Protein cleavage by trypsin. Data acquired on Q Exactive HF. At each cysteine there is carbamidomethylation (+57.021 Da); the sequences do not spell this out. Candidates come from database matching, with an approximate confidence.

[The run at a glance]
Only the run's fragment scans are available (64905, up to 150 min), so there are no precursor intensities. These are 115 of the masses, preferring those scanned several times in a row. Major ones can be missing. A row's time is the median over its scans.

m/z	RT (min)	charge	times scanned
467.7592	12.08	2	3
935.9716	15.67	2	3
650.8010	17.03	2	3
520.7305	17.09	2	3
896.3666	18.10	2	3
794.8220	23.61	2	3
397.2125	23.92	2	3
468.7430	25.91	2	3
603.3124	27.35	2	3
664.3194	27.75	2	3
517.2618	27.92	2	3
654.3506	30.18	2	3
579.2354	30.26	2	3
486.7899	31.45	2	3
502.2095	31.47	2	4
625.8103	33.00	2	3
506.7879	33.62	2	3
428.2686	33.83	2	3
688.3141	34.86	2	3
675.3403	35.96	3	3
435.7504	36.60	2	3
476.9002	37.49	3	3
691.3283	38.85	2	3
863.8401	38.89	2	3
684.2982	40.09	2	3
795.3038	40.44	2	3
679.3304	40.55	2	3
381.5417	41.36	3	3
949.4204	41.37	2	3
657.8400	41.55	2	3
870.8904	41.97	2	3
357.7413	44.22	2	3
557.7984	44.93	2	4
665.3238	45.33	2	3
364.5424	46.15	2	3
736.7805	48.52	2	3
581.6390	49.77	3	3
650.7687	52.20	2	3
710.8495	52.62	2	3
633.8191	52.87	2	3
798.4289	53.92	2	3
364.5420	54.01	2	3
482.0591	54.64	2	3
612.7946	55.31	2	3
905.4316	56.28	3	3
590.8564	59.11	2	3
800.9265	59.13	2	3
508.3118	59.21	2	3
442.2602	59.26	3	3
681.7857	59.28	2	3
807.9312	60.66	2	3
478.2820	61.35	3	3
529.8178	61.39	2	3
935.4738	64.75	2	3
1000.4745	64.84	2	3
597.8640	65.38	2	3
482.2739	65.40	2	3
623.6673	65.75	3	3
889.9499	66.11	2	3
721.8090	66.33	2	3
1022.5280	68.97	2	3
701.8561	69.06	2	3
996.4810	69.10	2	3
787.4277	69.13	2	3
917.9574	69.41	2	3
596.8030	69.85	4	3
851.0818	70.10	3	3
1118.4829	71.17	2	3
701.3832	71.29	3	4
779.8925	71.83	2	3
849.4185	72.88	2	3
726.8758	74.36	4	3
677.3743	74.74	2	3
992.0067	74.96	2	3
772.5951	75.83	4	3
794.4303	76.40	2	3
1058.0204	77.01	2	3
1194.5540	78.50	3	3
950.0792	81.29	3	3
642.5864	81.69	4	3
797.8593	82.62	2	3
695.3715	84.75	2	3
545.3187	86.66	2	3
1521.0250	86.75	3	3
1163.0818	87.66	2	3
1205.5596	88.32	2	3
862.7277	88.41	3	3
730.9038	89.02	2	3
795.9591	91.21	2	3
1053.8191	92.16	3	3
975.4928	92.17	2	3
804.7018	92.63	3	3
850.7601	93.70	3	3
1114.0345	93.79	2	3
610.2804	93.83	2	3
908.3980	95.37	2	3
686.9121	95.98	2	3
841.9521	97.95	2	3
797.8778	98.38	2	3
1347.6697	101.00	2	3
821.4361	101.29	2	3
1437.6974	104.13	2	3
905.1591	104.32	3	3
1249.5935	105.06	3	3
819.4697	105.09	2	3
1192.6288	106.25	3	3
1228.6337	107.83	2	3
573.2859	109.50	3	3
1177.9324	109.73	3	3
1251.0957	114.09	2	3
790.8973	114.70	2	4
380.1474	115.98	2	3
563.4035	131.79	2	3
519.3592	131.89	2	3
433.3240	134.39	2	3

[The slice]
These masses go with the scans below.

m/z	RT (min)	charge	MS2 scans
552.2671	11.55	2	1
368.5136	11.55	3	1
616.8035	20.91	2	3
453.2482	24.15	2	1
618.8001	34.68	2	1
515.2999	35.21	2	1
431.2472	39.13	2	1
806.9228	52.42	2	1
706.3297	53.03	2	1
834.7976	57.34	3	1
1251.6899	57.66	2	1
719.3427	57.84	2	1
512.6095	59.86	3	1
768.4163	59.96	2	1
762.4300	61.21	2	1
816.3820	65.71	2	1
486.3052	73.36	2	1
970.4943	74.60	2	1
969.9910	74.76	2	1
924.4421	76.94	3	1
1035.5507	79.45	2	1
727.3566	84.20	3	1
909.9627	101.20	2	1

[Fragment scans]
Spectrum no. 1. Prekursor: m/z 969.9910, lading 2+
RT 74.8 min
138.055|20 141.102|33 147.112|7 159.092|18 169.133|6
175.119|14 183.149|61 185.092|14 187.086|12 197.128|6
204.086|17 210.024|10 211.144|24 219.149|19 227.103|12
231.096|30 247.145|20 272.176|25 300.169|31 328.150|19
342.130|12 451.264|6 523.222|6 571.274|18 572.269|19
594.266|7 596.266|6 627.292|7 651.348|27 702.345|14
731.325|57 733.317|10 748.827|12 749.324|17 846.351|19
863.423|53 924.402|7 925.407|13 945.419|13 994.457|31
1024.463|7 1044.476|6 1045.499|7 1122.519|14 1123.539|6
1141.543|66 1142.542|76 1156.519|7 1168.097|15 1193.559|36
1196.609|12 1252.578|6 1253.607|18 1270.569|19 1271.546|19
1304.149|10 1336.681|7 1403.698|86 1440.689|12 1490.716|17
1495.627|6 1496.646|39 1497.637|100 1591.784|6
Proposed peptides:
  FVTTSPIAQMPDAEYIR [0.90]
Marked peaks:
175.119 → y1
219.149 → a2
247.145 → b2
451.264 → y3
651.348 → y5
702.345 → y12 2+
863.423 → y7
994.457 → y8
1122.519 → y9
1193.559 → y10
1403.698 → y12
1490.716 → y13
1591.784 → y14
Probably mixed in: LWTNGPIADKLQQGLQPVVDHATCSR (3+), giving b2 300.169, y5 594.266, y6 731.325, y7 846.351, y8 945.419, y10 1141.543

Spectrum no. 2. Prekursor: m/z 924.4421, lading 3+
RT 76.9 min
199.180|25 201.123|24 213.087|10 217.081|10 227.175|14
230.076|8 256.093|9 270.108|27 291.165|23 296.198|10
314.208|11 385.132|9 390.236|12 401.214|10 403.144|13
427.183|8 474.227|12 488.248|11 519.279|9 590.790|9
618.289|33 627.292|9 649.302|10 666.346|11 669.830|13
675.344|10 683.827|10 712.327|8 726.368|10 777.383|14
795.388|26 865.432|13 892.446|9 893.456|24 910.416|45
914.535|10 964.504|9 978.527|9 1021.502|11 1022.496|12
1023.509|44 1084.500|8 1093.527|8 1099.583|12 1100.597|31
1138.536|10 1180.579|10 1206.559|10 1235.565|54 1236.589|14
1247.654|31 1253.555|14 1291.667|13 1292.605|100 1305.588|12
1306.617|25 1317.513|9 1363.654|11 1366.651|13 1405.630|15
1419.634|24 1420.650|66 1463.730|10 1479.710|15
Proposed peptides:
  DASEVEDHKIELIGPDIDEFEVGSK [0.90]
Marked peaks:
199.180 → int(LI-CO)
213.087 → int(PD)
217.081 → int(SE)
227.175 → int(LI)
256.093 → b3-H2O
270.108 → int(GPD)
291.165 → y3
385.132 → b4-H2O
390.236 → y4
403.144 → b4
519.279 → y5
618.289 → y11 2+
627.292 → b11 2+
666.346 → y6
683.827 → b12 2+
777.383 → y7-H2O
795.388 → y7
910.416 → y8
1023.509 → y9
1138.536 → y10
1235.565 → y11
1253.555 → b11
1292.605 → y12
1366.651 → b12
1479.710 → b13

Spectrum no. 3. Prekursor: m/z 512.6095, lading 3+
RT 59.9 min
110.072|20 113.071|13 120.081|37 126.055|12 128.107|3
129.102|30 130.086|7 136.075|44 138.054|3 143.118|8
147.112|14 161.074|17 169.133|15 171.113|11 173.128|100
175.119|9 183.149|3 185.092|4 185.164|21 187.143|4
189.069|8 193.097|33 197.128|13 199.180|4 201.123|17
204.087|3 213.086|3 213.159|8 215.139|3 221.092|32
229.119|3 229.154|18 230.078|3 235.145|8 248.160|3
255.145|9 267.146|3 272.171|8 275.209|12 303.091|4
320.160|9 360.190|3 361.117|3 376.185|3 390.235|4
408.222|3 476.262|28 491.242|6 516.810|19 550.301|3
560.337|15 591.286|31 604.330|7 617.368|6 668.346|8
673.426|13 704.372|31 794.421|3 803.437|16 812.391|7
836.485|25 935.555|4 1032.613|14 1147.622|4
Proposed peptides:
  SLGMDPVYLGIDKK [0.99]
Marked peaks:
129.102 → y1-H2O
130.086 → y1-NH3
136.075 → immonium Y
147.112 → y1
173.128 → a2
201.123 → b2
275.209 → y2
360.190 → int(PVY)
390.235 → y3
516.810 → y9 2+
560.337 → y5
668.346 → y12 2+
673.426 → y6
836.485 → y7
935.555 → y8
1032.613 → y9
1147.622 → y10

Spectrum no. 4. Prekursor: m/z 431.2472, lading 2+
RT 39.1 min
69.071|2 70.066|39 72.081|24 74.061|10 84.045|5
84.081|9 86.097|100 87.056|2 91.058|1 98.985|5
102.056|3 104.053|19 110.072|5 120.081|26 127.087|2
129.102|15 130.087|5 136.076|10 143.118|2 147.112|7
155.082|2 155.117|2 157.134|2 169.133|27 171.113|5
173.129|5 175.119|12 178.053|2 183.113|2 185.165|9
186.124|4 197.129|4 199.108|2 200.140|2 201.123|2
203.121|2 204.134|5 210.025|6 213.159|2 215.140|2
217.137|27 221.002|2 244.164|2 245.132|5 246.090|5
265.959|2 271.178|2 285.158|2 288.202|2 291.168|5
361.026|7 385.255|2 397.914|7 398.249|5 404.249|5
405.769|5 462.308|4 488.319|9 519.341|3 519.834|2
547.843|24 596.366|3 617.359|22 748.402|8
Proposed peptides:
  IMETVLR [0.95]
Marked peaks:
72.081 → immonium V
74.061 → immonium T
84.045 → immonium E-H2O
86.097 → immonium L/I
102.056 → immonium E
104.053 → immonium M
173.129 → int(TV-CO)
175.119 → y1
183.113 → int(TV-H2O)
185.165 → int(VL-CO)
201.123 → int(TV)
213.159 → int(VL)
217.137 → a2
245.132 → b2
271.178 → y2-NH3
288.202 → y2
488.319 → y4
617.359 → y5
748.402 → y6

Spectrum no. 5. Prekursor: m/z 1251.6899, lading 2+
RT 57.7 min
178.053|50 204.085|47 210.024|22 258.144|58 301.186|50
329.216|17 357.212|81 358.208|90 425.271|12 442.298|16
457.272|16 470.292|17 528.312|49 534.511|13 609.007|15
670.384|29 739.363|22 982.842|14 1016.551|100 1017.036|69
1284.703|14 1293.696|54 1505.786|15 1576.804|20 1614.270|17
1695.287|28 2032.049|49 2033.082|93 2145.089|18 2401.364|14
Proposed peptides:
  SGIVLPGQAQEKPQQAEVIAVGPGK picked at isotope +1 [0.80]
  SGIVLPGQAQ[Deamidated]EKPQQAEVIAVGPGK [0.05]
A deamidated peptide is hard to tell from a heavier isotope of the unmodified one.
Marked peaks under the best match:
258.144 → b3
301.186 → y3
329.216 → a4
357.212 → b4
358.208 → y4
442.298 → a5
457.272 → y5
470.292 → b5
528.312 → y6
1016.551 → y20 2+
1293.696 → y13
2032.049 → y20

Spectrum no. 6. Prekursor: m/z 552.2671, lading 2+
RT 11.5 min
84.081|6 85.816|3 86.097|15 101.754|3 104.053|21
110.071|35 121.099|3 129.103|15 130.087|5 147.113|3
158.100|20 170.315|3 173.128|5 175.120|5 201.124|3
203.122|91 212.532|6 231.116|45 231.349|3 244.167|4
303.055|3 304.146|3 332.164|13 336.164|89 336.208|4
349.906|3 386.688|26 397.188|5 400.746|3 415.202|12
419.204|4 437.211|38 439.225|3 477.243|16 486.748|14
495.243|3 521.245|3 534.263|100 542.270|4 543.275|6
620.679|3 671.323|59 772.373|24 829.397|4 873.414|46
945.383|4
Proposed peptides:
  MVTTHGGGTSR [0.99]
Marked peaks:
104.053 → immonium M
110.071 → immonium H
173.128 → int(VT-CO)
175.120 → y1
201.124 → int(VT)
203.122 → a2
231.116 → b2
332.164 → b3
336.164 → y7 2+
386.688 → y8 2+
415.202 → b4-H2O
437.211 → y9 2+
477.243 → y5
486.748 → y10 2+
534.263 → y6
671.323 → y7
772.373 → y8
873.414 → y9

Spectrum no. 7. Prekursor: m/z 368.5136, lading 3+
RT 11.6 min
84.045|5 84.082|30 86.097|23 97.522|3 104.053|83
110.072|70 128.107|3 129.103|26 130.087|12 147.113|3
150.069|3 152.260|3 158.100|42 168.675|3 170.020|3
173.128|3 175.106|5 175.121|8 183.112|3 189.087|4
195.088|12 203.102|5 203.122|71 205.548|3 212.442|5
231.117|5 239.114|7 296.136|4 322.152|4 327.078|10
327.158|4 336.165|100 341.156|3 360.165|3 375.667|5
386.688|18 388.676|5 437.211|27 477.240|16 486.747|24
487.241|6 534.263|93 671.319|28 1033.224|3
Same neutral mass as scan 6, in a different charge state and at about the same time. The peaks in common include scan 6's y1, y5, y6, y7, y7 2+, y8 2+, y9 2+ and y10 2+.
Proposed peptides:
  MVTTHGGGTSR [0.99]
Marked peaks:
104.053 → immonium M
110.072 → immonium H
175.106 → int(TT-CO)
175.121 → y1
189.087 → int(TS)
195.088 → int(HG)
203.102 → int(TT)
203.122 → a2
231.117 → b2
239.114 → int(TH)
296.136 → int(THG)
327.158 → y7-H2O 2+
336.165 → y7 2+
386.688 → y8 2+
437.211 → y9 2+
477.240 → y5
486.747 → y10 2+
534.263 → y6
671.319 → y7

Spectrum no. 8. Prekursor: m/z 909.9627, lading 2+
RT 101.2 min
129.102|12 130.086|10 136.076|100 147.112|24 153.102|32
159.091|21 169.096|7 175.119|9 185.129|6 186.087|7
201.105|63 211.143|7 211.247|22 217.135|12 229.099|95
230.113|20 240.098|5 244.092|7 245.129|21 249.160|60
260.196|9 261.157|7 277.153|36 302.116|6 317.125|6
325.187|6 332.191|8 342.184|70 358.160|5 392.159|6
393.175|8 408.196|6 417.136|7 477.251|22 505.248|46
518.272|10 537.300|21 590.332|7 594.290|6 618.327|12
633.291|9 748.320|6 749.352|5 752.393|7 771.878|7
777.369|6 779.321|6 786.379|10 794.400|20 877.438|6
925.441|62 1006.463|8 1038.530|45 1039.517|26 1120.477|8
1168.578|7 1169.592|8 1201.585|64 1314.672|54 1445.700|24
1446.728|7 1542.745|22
Proposed peptides:
  YLPMLYIMQENYLK [0.99]
Marked peaks:
129.102 → y1-H2O
130.086 → y1-NH3
136.076 → immonium Y
147.112 → y1
201.105 → int(PM-CO)
211.143 → int(LP)
217.135 → int(ML-CO)
229.099 → int(PM)
244.092 → int(EN)
245.129 → int(ML)
249.160 → a2
260.196 → y2
277.153 → b2
342.184 → int(LPM)
408.196 → int(MLY)
477.251 → a4
505.248 → b4
537.300 → y4
590.332 → a5
618.327 → b5
771.878 → y12 2+
777.369 → y6-NH3
794.400 → y6
925.441 → y7
1038.530 → y8
1201.585 → y9
1314.672 → y10
1445.700 → y11
1542.745 → y12

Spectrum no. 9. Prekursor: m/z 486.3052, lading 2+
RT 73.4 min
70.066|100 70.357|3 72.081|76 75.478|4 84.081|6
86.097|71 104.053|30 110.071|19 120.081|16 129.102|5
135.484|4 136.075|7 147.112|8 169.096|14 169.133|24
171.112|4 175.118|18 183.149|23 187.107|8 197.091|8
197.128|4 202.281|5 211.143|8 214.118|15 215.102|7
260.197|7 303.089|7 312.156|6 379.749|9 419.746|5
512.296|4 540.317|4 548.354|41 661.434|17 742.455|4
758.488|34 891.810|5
Proposed peptides:
  VNPLFILR [0.95]
Marked peaks:
70.066 → immonium P
72.081 → immonium V
86.097 → immonium L/I
120.081 → immonium F
175.118 → y1
183.149 → int(PL-CO)
197.091 → b2-NH3
211.143 → int(PL)
214.118 → b2
379.749 → y6 2+
548.354 → y4
661.434 → y5
758.488 → y6

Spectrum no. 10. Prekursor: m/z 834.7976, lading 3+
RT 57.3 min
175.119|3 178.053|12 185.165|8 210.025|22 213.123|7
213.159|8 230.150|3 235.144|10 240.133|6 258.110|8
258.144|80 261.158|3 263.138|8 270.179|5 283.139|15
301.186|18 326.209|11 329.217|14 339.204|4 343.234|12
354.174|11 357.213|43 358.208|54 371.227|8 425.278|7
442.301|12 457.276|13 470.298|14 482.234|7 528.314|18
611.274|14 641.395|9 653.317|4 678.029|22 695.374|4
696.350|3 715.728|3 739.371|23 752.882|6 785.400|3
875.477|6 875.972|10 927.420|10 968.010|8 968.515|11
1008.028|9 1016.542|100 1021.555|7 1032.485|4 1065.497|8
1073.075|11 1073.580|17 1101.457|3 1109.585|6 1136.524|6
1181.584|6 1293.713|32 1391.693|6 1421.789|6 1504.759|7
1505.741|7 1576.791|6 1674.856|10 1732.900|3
Proposed peptides:
  SGIVLPGQAQEKPQQAEVIAVGPGK picked at isotope +1 [0.99]
Marked peaks:
185.165 → int(IV-CO)
213.159 → int(IV)
230.150 → a3
240.133 → b3-H2O
258.110 → int(QE)
258.144 → b3
270.179 → int(GIV)
283.139 → int(PGQ)
301.186 → y3
329.217 → a4
339.204 → b4-H2O
354.174 → int(PQQ)
357.213 → b4
358.208 → y4
442.301 → a5
457.276 → y5
470.298 → b5
482.234 → int(PGQAQ)
528.314 → y6
611.274 → int(PGQAQE)
641.395 → y7
875.477 → y17 2+
875.972 → y17 2+ 13C
968.010 → y19 2+
968.515 → y19 2+ 13C
1008.028 → y20-NH3 2+
1016.542 → y20 2+
1073.075 → y21 2+
1073.580 → y21 2+ 13C
1293.713 → y13
1421.789 → y14
1732.900 → y17-NH3

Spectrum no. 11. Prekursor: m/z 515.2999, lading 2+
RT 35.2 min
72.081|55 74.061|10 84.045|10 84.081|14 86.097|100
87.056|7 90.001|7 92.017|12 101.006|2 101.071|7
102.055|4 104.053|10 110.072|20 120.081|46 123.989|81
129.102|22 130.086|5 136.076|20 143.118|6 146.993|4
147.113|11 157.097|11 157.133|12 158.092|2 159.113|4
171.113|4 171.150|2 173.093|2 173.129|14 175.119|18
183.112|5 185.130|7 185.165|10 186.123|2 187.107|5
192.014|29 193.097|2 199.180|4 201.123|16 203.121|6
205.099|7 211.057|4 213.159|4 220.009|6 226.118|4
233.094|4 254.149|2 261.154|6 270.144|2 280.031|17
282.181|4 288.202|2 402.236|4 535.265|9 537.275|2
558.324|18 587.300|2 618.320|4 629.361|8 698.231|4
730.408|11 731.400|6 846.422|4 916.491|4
Proposed peptides:
  LSVTAPTVNK [0.90]
Marked peaks:
72.081 → immonium V
74.061 → immonium T
84.081 → immonium K-NH3
86.097 → immonium L/I
87.056 → immonium N
129.102 → y1-H2O
130.086 → y1-NH3
147.113 → y1
173.129 → a2
183.112 → b2-H2O
201.123 → b2
261.154 → y2
270.144 → int(TAP)
282.181 → b3-H2O
558.324 → y5
629.361 → y6
730.408 → y7

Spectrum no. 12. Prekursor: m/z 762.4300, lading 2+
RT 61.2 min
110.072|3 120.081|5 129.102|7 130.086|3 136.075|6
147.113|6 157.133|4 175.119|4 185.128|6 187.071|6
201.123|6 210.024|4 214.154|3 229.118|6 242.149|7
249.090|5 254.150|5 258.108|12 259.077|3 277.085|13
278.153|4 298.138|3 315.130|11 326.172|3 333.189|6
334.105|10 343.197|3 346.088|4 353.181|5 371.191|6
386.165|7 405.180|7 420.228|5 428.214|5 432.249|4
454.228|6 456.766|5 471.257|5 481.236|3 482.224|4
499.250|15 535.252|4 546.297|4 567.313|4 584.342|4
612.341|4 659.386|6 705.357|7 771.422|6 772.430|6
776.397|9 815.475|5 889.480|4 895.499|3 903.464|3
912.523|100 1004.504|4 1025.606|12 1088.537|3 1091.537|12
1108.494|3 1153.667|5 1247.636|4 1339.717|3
Proposed peptides:
  AIGEQLLNLSVPNR [0.90]
Marked peaks:
157.133 → a2
175.119 → y1
185.128 → b2
187.071 → int(GE)
201.123 → int(LS)
214.154 → a3
242.149 → b3
258.108 → int(EQ)
315.130 → int(GEQ)
343.197 → a4
353.181 → b4-H2O
371.191 → b4
428.214 → int(IGEQ)
456.766 → y8 2+
471.257 → a5
481.236 → b5-H2O
482.224 → b5-NH3
499.250 → b5
895.499 → y8-NH3
912.523 → y8
1025.606 → y9
1153.667 → y10
Probably mixed in: M[Oxidation]EGVSDIAGIDAAMK (2+), giving y1 147.113, b2 277.085, y2 278.153, b3 334.105, y4 420.228, y5 535.252, y7 705.357, y8 776.397, y9 889.480, y10 1004.504, y11 1091.537

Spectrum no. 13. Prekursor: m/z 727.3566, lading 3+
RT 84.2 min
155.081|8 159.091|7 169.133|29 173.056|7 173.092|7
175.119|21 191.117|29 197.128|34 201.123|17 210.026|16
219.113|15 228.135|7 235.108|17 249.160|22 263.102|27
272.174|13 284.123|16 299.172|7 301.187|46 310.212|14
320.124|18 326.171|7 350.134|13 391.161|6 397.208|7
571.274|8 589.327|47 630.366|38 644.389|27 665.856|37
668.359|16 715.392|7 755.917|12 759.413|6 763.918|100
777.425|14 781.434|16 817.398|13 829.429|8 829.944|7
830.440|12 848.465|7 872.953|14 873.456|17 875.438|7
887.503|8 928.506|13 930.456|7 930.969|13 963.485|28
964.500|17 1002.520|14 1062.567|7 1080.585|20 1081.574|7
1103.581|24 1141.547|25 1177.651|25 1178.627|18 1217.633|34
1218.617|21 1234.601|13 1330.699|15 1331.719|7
Proposed peptides:
  GDFDSMPVLNTDKDGIWLR picked at isotope +1 [0.99]
Marked peaks:
159.091 → immonium W
173.056 → b2
175.119 → y1
310.212 → int(PVL)
320.124 → b3
350.134 → int(FDS)
644.389 → y5
665.856 → y11 2+
715.392 → y12 2+
759.413 → y6
763.918 → y13 2+
829.429 → y14 2+
872.953 → y15 2+
873.456 → y15 2+ 13C
887.503 → y7
930.456 → y16 2+
1002.520 → y8
1103.581 → y9
1217.633 → y10
1330.699 → y11

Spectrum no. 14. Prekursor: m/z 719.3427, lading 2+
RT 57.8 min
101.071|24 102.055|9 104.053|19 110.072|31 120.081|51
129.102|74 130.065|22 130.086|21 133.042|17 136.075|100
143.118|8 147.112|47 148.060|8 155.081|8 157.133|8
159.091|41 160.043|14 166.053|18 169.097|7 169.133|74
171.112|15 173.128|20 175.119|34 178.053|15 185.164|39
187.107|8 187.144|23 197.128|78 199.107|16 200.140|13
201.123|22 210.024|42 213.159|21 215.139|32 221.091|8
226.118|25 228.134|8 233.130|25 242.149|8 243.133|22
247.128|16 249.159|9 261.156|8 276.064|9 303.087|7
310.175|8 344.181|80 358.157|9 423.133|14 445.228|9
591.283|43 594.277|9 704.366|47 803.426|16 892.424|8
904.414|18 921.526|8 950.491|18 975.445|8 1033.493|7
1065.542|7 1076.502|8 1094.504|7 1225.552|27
Proposed peptides:
  LEDKYGWTTPVE [0.85]
Marked peaks:
102.055 → immonium E
136.075 → immonium Y
148.060 → y1
159.091 → immonium W
215.139 → a2
243.133 → b2
247.128 → y2
344.181 → y3
358.157 → b3
445.228 → y4
892.424 → b7
1076.502 → b9-H2O
1094.504 → b9

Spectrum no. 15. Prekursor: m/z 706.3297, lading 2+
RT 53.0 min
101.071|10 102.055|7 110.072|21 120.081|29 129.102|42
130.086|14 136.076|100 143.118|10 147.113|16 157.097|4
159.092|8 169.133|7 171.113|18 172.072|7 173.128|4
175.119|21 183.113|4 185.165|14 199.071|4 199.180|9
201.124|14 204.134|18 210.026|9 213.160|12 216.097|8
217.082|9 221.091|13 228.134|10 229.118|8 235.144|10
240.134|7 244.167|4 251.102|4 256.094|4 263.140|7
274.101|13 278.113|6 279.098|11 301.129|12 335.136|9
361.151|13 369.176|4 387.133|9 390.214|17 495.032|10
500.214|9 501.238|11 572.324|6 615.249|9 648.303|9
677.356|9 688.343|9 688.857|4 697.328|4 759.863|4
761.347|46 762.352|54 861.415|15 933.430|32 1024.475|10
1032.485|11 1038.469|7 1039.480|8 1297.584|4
Proposed peptides:
  YGGTVGEVEEWGK picked at isotope +1 [0.99]
Marked peaks:
102.055 → immonium E
129.102 → y1-H2O
130.086 → y1-NH3
136.076 → immonium Y
147.113 → y1
159.092 → immonium W
204.134 → y2
216.097 → int(GGT)
221.091 → b2
278.113 → b3
361.151 → b4-H2O
390.214 → y3
648.303 → y5
933.430 → y8

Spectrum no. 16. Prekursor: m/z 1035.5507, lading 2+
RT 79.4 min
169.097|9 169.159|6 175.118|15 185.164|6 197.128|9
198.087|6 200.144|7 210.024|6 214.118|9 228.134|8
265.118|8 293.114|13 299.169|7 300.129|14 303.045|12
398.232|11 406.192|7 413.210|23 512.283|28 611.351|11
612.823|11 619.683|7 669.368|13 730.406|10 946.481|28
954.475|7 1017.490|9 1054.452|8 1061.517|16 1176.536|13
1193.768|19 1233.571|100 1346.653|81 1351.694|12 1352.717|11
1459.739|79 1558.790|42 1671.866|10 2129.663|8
Proposed peptides:
  VNNALVIIGDDSENVALSAR [0.99]
Marked peaks:
175.118 → y1
214.118 → b2
299.169 → int(NAL)
300.129 → int(NNA)
413.210 → int(NNAL)
512.283 → b5
611.351 → b6
730.406 → y7
946.481 → y9
1061.517 → y10
1176.536 → y11
1233.571 → y12
1346.653 → y13
1459.739 → y14
1558.790 → y15
1671.866 → y16

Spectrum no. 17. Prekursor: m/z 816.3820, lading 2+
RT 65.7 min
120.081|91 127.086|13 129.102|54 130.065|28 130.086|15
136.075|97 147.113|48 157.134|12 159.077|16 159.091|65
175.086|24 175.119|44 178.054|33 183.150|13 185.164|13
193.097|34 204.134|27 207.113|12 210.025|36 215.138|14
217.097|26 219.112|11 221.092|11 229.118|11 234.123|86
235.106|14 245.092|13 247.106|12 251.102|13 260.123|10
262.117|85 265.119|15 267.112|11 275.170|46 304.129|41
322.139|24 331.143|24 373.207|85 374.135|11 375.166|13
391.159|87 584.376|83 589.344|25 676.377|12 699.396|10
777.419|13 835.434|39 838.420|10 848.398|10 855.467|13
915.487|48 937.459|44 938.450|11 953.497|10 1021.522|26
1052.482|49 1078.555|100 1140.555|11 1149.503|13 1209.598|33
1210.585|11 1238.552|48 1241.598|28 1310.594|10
Proposed peptides:
  NFEYYSEDPLVAGK [0.99]
Marked peaks:
120.081 → immonium F
129.102 → y1-H2O
130.086 → y1-NH3
136.075 → immonium Y
147.113 → y1
204.134 → y2
234.123 → a2
245.092 → b2-NH3
251.102 → int(YS)
262.117 → b2
275.170 → y3
374.135 → b3-NH3
391.159 → b3
584.376 → y6
699.396 → y7
1241.598 → y11
Probably mixed in: GYTAWDCTSPAFVR (2+), giving y1 175.119, b2 221.092, b3 322.139, y5 589.344, y6 676.377, y7 777.419, y8 937.459, y9 1052.482, y10 1238.552

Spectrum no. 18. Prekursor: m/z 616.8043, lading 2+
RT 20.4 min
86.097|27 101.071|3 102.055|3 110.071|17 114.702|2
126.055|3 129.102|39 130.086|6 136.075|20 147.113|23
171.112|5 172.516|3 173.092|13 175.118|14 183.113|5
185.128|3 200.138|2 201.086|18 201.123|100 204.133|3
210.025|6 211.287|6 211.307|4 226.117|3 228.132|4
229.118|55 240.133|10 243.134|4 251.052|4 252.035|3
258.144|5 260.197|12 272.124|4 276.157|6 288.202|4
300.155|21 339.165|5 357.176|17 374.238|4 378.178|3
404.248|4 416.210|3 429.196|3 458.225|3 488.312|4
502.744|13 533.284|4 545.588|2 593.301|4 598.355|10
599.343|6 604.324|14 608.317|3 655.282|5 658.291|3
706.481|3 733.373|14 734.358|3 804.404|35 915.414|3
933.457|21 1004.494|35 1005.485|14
Proposed peptides:
  DLAEAEAEKEK [0.99]
Marked peaks:
86.097 → immonium L/I
102.055 → immonium E
129.102 → y1-H2O
130.086 → y1-NH3
147.113 → y1
173.092 → int(AE-CO)
185.128 → int(LA)
201.086 → int(AE)
201.123 → a2
229.118 → b2
258.144 → y2-H2O
272.124 → int(AEA)
276.157 → y2
300.155 → b3
404.248 → y3
429.196 → b4
458.225 → y8-H2O 2+
502.744 → y9 2+
533.284 → y4
604.324 → y5
733.373 → y6
804.404 → y7
933.457 → y8
1004.494 → y9

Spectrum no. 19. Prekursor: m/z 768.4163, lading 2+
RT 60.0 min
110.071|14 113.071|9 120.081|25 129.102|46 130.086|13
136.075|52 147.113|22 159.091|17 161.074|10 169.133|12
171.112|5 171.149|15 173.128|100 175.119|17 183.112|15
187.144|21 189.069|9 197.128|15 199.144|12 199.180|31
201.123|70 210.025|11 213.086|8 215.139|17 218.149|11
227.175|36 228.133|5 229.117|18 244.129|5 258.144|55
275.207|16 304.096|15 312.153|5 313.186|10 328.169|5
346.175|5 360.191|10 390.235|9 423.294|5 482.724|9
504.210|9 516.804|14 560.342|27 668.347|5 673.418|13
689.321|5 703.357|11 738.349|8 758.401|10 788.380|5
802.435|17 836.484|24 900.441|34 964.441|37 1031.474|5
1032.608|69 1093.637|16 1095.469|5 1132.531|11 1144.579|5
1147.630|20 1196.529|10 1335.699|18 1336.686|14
The same neutral mass as scan 3, at another charge and at about the same time. Shared peaks include scan 3's y3, y5, y6, y7, y9, y9 2+, y10 and y12 2+.
Proposed peptides:
  SLGMDPVYLGIDKK [0.90]
Marked peaks:
129.102 → y1-H2O
130.086 → y1-NH3
136.075 → immonium Y
147.113 → y1
161.074 → int(GM-CO)
169.133 → int(PV-CO)
171.112 → int(LG)
173.128 → a2
183.112 → b2-H2O
189.069 → int(GM)
197.128 → int(PV)
201.123 → b2
213.086 → int(DP)
229.117 → int(ID)
244.129 → int(DK)
258.144 → b3
275.207 → y2
304.096 → int(GMD)
312.153 → int(DPV)
360.191 → int(PVY)
390.235 → y3
504.210 → b5
516.804 → y9 2+
560.342 → y5
668.347 → y12 2+
673.418 → y6
836.484 → y7
1032.608 → y9
1147.630 → y10
1335.699 → y12

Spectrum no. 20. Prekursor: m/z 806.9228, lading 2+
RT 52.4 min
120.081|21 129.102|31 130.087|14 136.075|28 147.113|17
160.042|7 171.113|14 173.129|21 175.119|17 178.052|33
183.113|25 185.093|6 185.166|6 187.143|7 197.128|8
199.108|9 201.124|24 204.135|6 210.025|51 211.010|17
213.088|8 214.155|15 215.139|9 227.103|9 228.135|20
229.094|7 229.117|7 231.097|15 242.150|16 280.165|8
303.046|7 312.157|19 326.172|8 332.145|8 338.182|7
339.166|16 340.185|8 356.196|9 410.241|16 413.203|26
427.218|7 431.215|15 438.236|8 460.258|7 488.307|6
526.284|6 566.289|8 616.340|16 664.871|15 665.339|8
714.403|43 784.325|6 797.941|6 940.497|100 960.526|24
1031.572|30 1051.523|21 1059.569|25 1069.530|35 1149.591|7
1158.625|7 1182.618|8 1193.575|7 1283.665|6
Proposed peptides:
  VTETIEPEPELVEK [0.99]
Marked peaks:
129.102 → y1-H2O
130.087 → y1-NH3
147.113 → y1
173.129 → a2
183.113 → b2-H2O
201.124 → b2
312.157 → b3-H2O
332.145 → int(TET)
340.185 → int(IEP)
413.203 → b4-H2O
431.215 → b4
488.307 → y4
526.284 → b5-H2O
714.403 → y6
940.497 → y8
1051.523 → y9-H2O
1069.530 → y9
1182.618 → y10
1283.665 → y11

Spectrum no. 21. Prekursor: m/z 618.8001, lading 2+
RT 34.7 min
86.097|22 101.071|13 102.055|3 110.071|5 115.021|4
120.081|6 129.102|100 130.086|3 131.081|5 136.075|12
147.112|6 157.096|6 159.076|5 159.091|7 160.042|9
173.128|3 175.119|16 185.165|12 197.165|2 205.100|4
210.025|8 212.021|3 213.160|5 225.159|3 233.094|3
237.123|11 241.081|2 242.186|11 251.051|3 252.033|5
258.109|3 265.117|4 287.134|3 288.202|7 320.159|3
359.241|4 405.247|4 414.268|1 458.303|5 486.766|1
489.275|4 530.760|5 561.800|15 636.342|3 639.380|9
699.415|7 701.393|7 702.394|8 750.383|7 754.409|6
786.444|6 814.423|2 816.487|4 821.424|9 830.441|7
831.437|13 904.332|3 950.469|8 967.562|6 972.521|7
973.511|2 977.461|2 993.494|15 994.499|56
Proposed peptides:
  SAQEANFNSLR [0.99]
Marked peaks:
86.097 → immonium L/I
101.071 → immonium Q
102.055 → immonium E
120.081 → immonium F
131.081 → a2
159.076 → b2
175.119 → y1
287.134 → b3
288.202 → y2
489.275 → y4
530.760 → y9-H2O 2+
636.342 → y5
750.383 → y6
821.424 → y7
950.469 → y8

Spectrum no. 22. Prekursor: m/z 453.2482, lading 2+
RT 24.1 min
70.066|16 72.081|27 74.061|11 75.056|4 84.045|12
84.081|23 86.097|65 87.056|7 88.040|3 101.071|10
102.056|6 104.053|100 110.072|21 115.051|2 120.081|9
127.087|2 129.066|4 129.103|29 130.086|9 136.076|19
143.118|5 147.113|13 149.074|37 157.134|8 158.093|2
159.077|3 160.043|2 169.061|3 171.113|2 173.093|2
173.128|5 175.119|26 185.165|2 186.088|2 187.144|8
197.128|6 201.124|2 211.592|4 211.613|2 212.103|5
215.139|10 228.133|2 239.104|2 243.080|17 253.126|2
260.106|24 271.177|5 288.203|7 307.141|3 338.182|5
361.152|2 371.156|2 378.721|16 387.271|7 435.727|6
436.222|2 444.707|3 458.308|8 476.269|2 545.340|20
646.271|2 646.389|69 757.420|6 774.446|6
Proposed peptides:
  MQTSAVIR [0.99]
Marked peaks:
72.081 → immonium V
74.061 → immonium T
84.045 → immonium Q-NH3
86.097 → immonium L/I
101.071 → immonium Q
104.053 → immonium M
143.118 → int(AV-CO)
158.093 → y1-NH3
159.077 → int(SA)
171.113 → int(AV)
175.119 → y1
243.080 → b2-NH3
260.106 → b2
271.177 → y2-NH3
288.203 → y2
361.152 → b3
378.721 → y7-H2O 2+
387.271 → y3
458.308 → y4
545.340 → y5
646.389 → y6
757.420 → y7-NH3
774.446 → y7

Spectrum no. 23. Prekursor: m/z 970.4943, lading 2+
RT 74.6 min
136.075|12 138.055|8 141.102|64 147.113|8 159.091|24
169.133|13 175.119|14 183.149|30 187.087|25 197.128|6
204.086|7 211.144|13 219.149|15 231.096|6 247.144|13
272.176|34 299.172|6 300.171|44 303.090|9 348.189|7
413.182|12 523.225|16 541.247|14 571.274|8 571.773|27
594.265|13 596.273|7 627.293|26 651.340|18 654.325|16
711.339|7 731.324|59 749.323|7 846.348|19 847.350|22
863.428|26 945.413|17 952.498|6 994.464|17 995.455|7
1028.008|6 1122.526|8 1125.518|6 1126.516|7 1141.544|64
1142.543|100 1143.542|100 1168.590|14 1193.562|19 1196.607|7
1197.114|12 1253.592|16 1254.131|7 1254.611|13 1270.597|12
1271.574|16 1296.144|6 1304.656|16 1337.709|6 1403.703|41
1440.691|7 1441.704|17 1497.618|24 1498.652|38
Proposed peptides:
  FVTTSPIAQMPDAEYIR picked at isotope +1 [0.99]
Marked peaks:
136.075 → immonium Y
175.119 → y1
219.149 → a2
247.144 → b2
348.189 → b3
651.340 → y5
863.428 → y7
994.464 → y8
1122.526 → y9
1193.562 → y10
1403.703 → y12

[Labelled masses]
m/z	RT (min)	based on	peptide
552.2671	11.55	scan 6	MVTTHGGGTSR
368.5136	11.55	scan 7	MVTTHGGGTSR
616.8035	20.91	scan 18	DLAEAEAEKEK
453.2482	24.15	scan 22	MQTSAVIR
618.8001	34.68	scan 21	SAQEANFNSLR
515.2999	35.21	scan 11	LSVTAPTVNK
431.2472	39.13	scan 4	IMETVLR
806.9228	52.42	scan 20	VTETIEPEPELVEK
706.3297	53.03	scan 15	YGGTVGEVEEWGK picked at isotope +1
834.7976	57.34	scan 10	SGIVLPGQAQEKPQQAEVIAVGPGK picked at isotope +1
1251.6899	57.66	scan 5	SGIVLPGQAQEKPQQAEVIAVGPGK picked at isotope +1 (uncertain)
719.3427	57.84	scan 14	LEDKYGWTTPVE
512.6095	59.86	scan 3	SLGMDPVYLGIDKK
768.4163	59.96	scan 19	SLGMDPVYLGIDKK
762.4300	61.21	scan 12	AIGEQLLNLSVPNR
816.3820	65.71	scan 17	NFEYYSEDPLVAGK
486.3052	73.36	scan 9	VNPLFILR
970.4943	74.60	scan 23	FVTTSPIAQMPDAEYIR picked at isotope +1
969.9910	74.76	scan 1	FVTTSPIAQMPDAEYIR
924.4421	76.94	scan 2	DASEVEDHKIELIGPDIDEFEVGSK
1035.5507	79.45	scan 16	VNNALVIIGDDSENVALSAR
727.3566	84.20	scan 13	GDFDSMPVLNTDKDGIWLR picked at isotope +1
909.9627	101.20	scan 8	YLPMLYIMQENYLK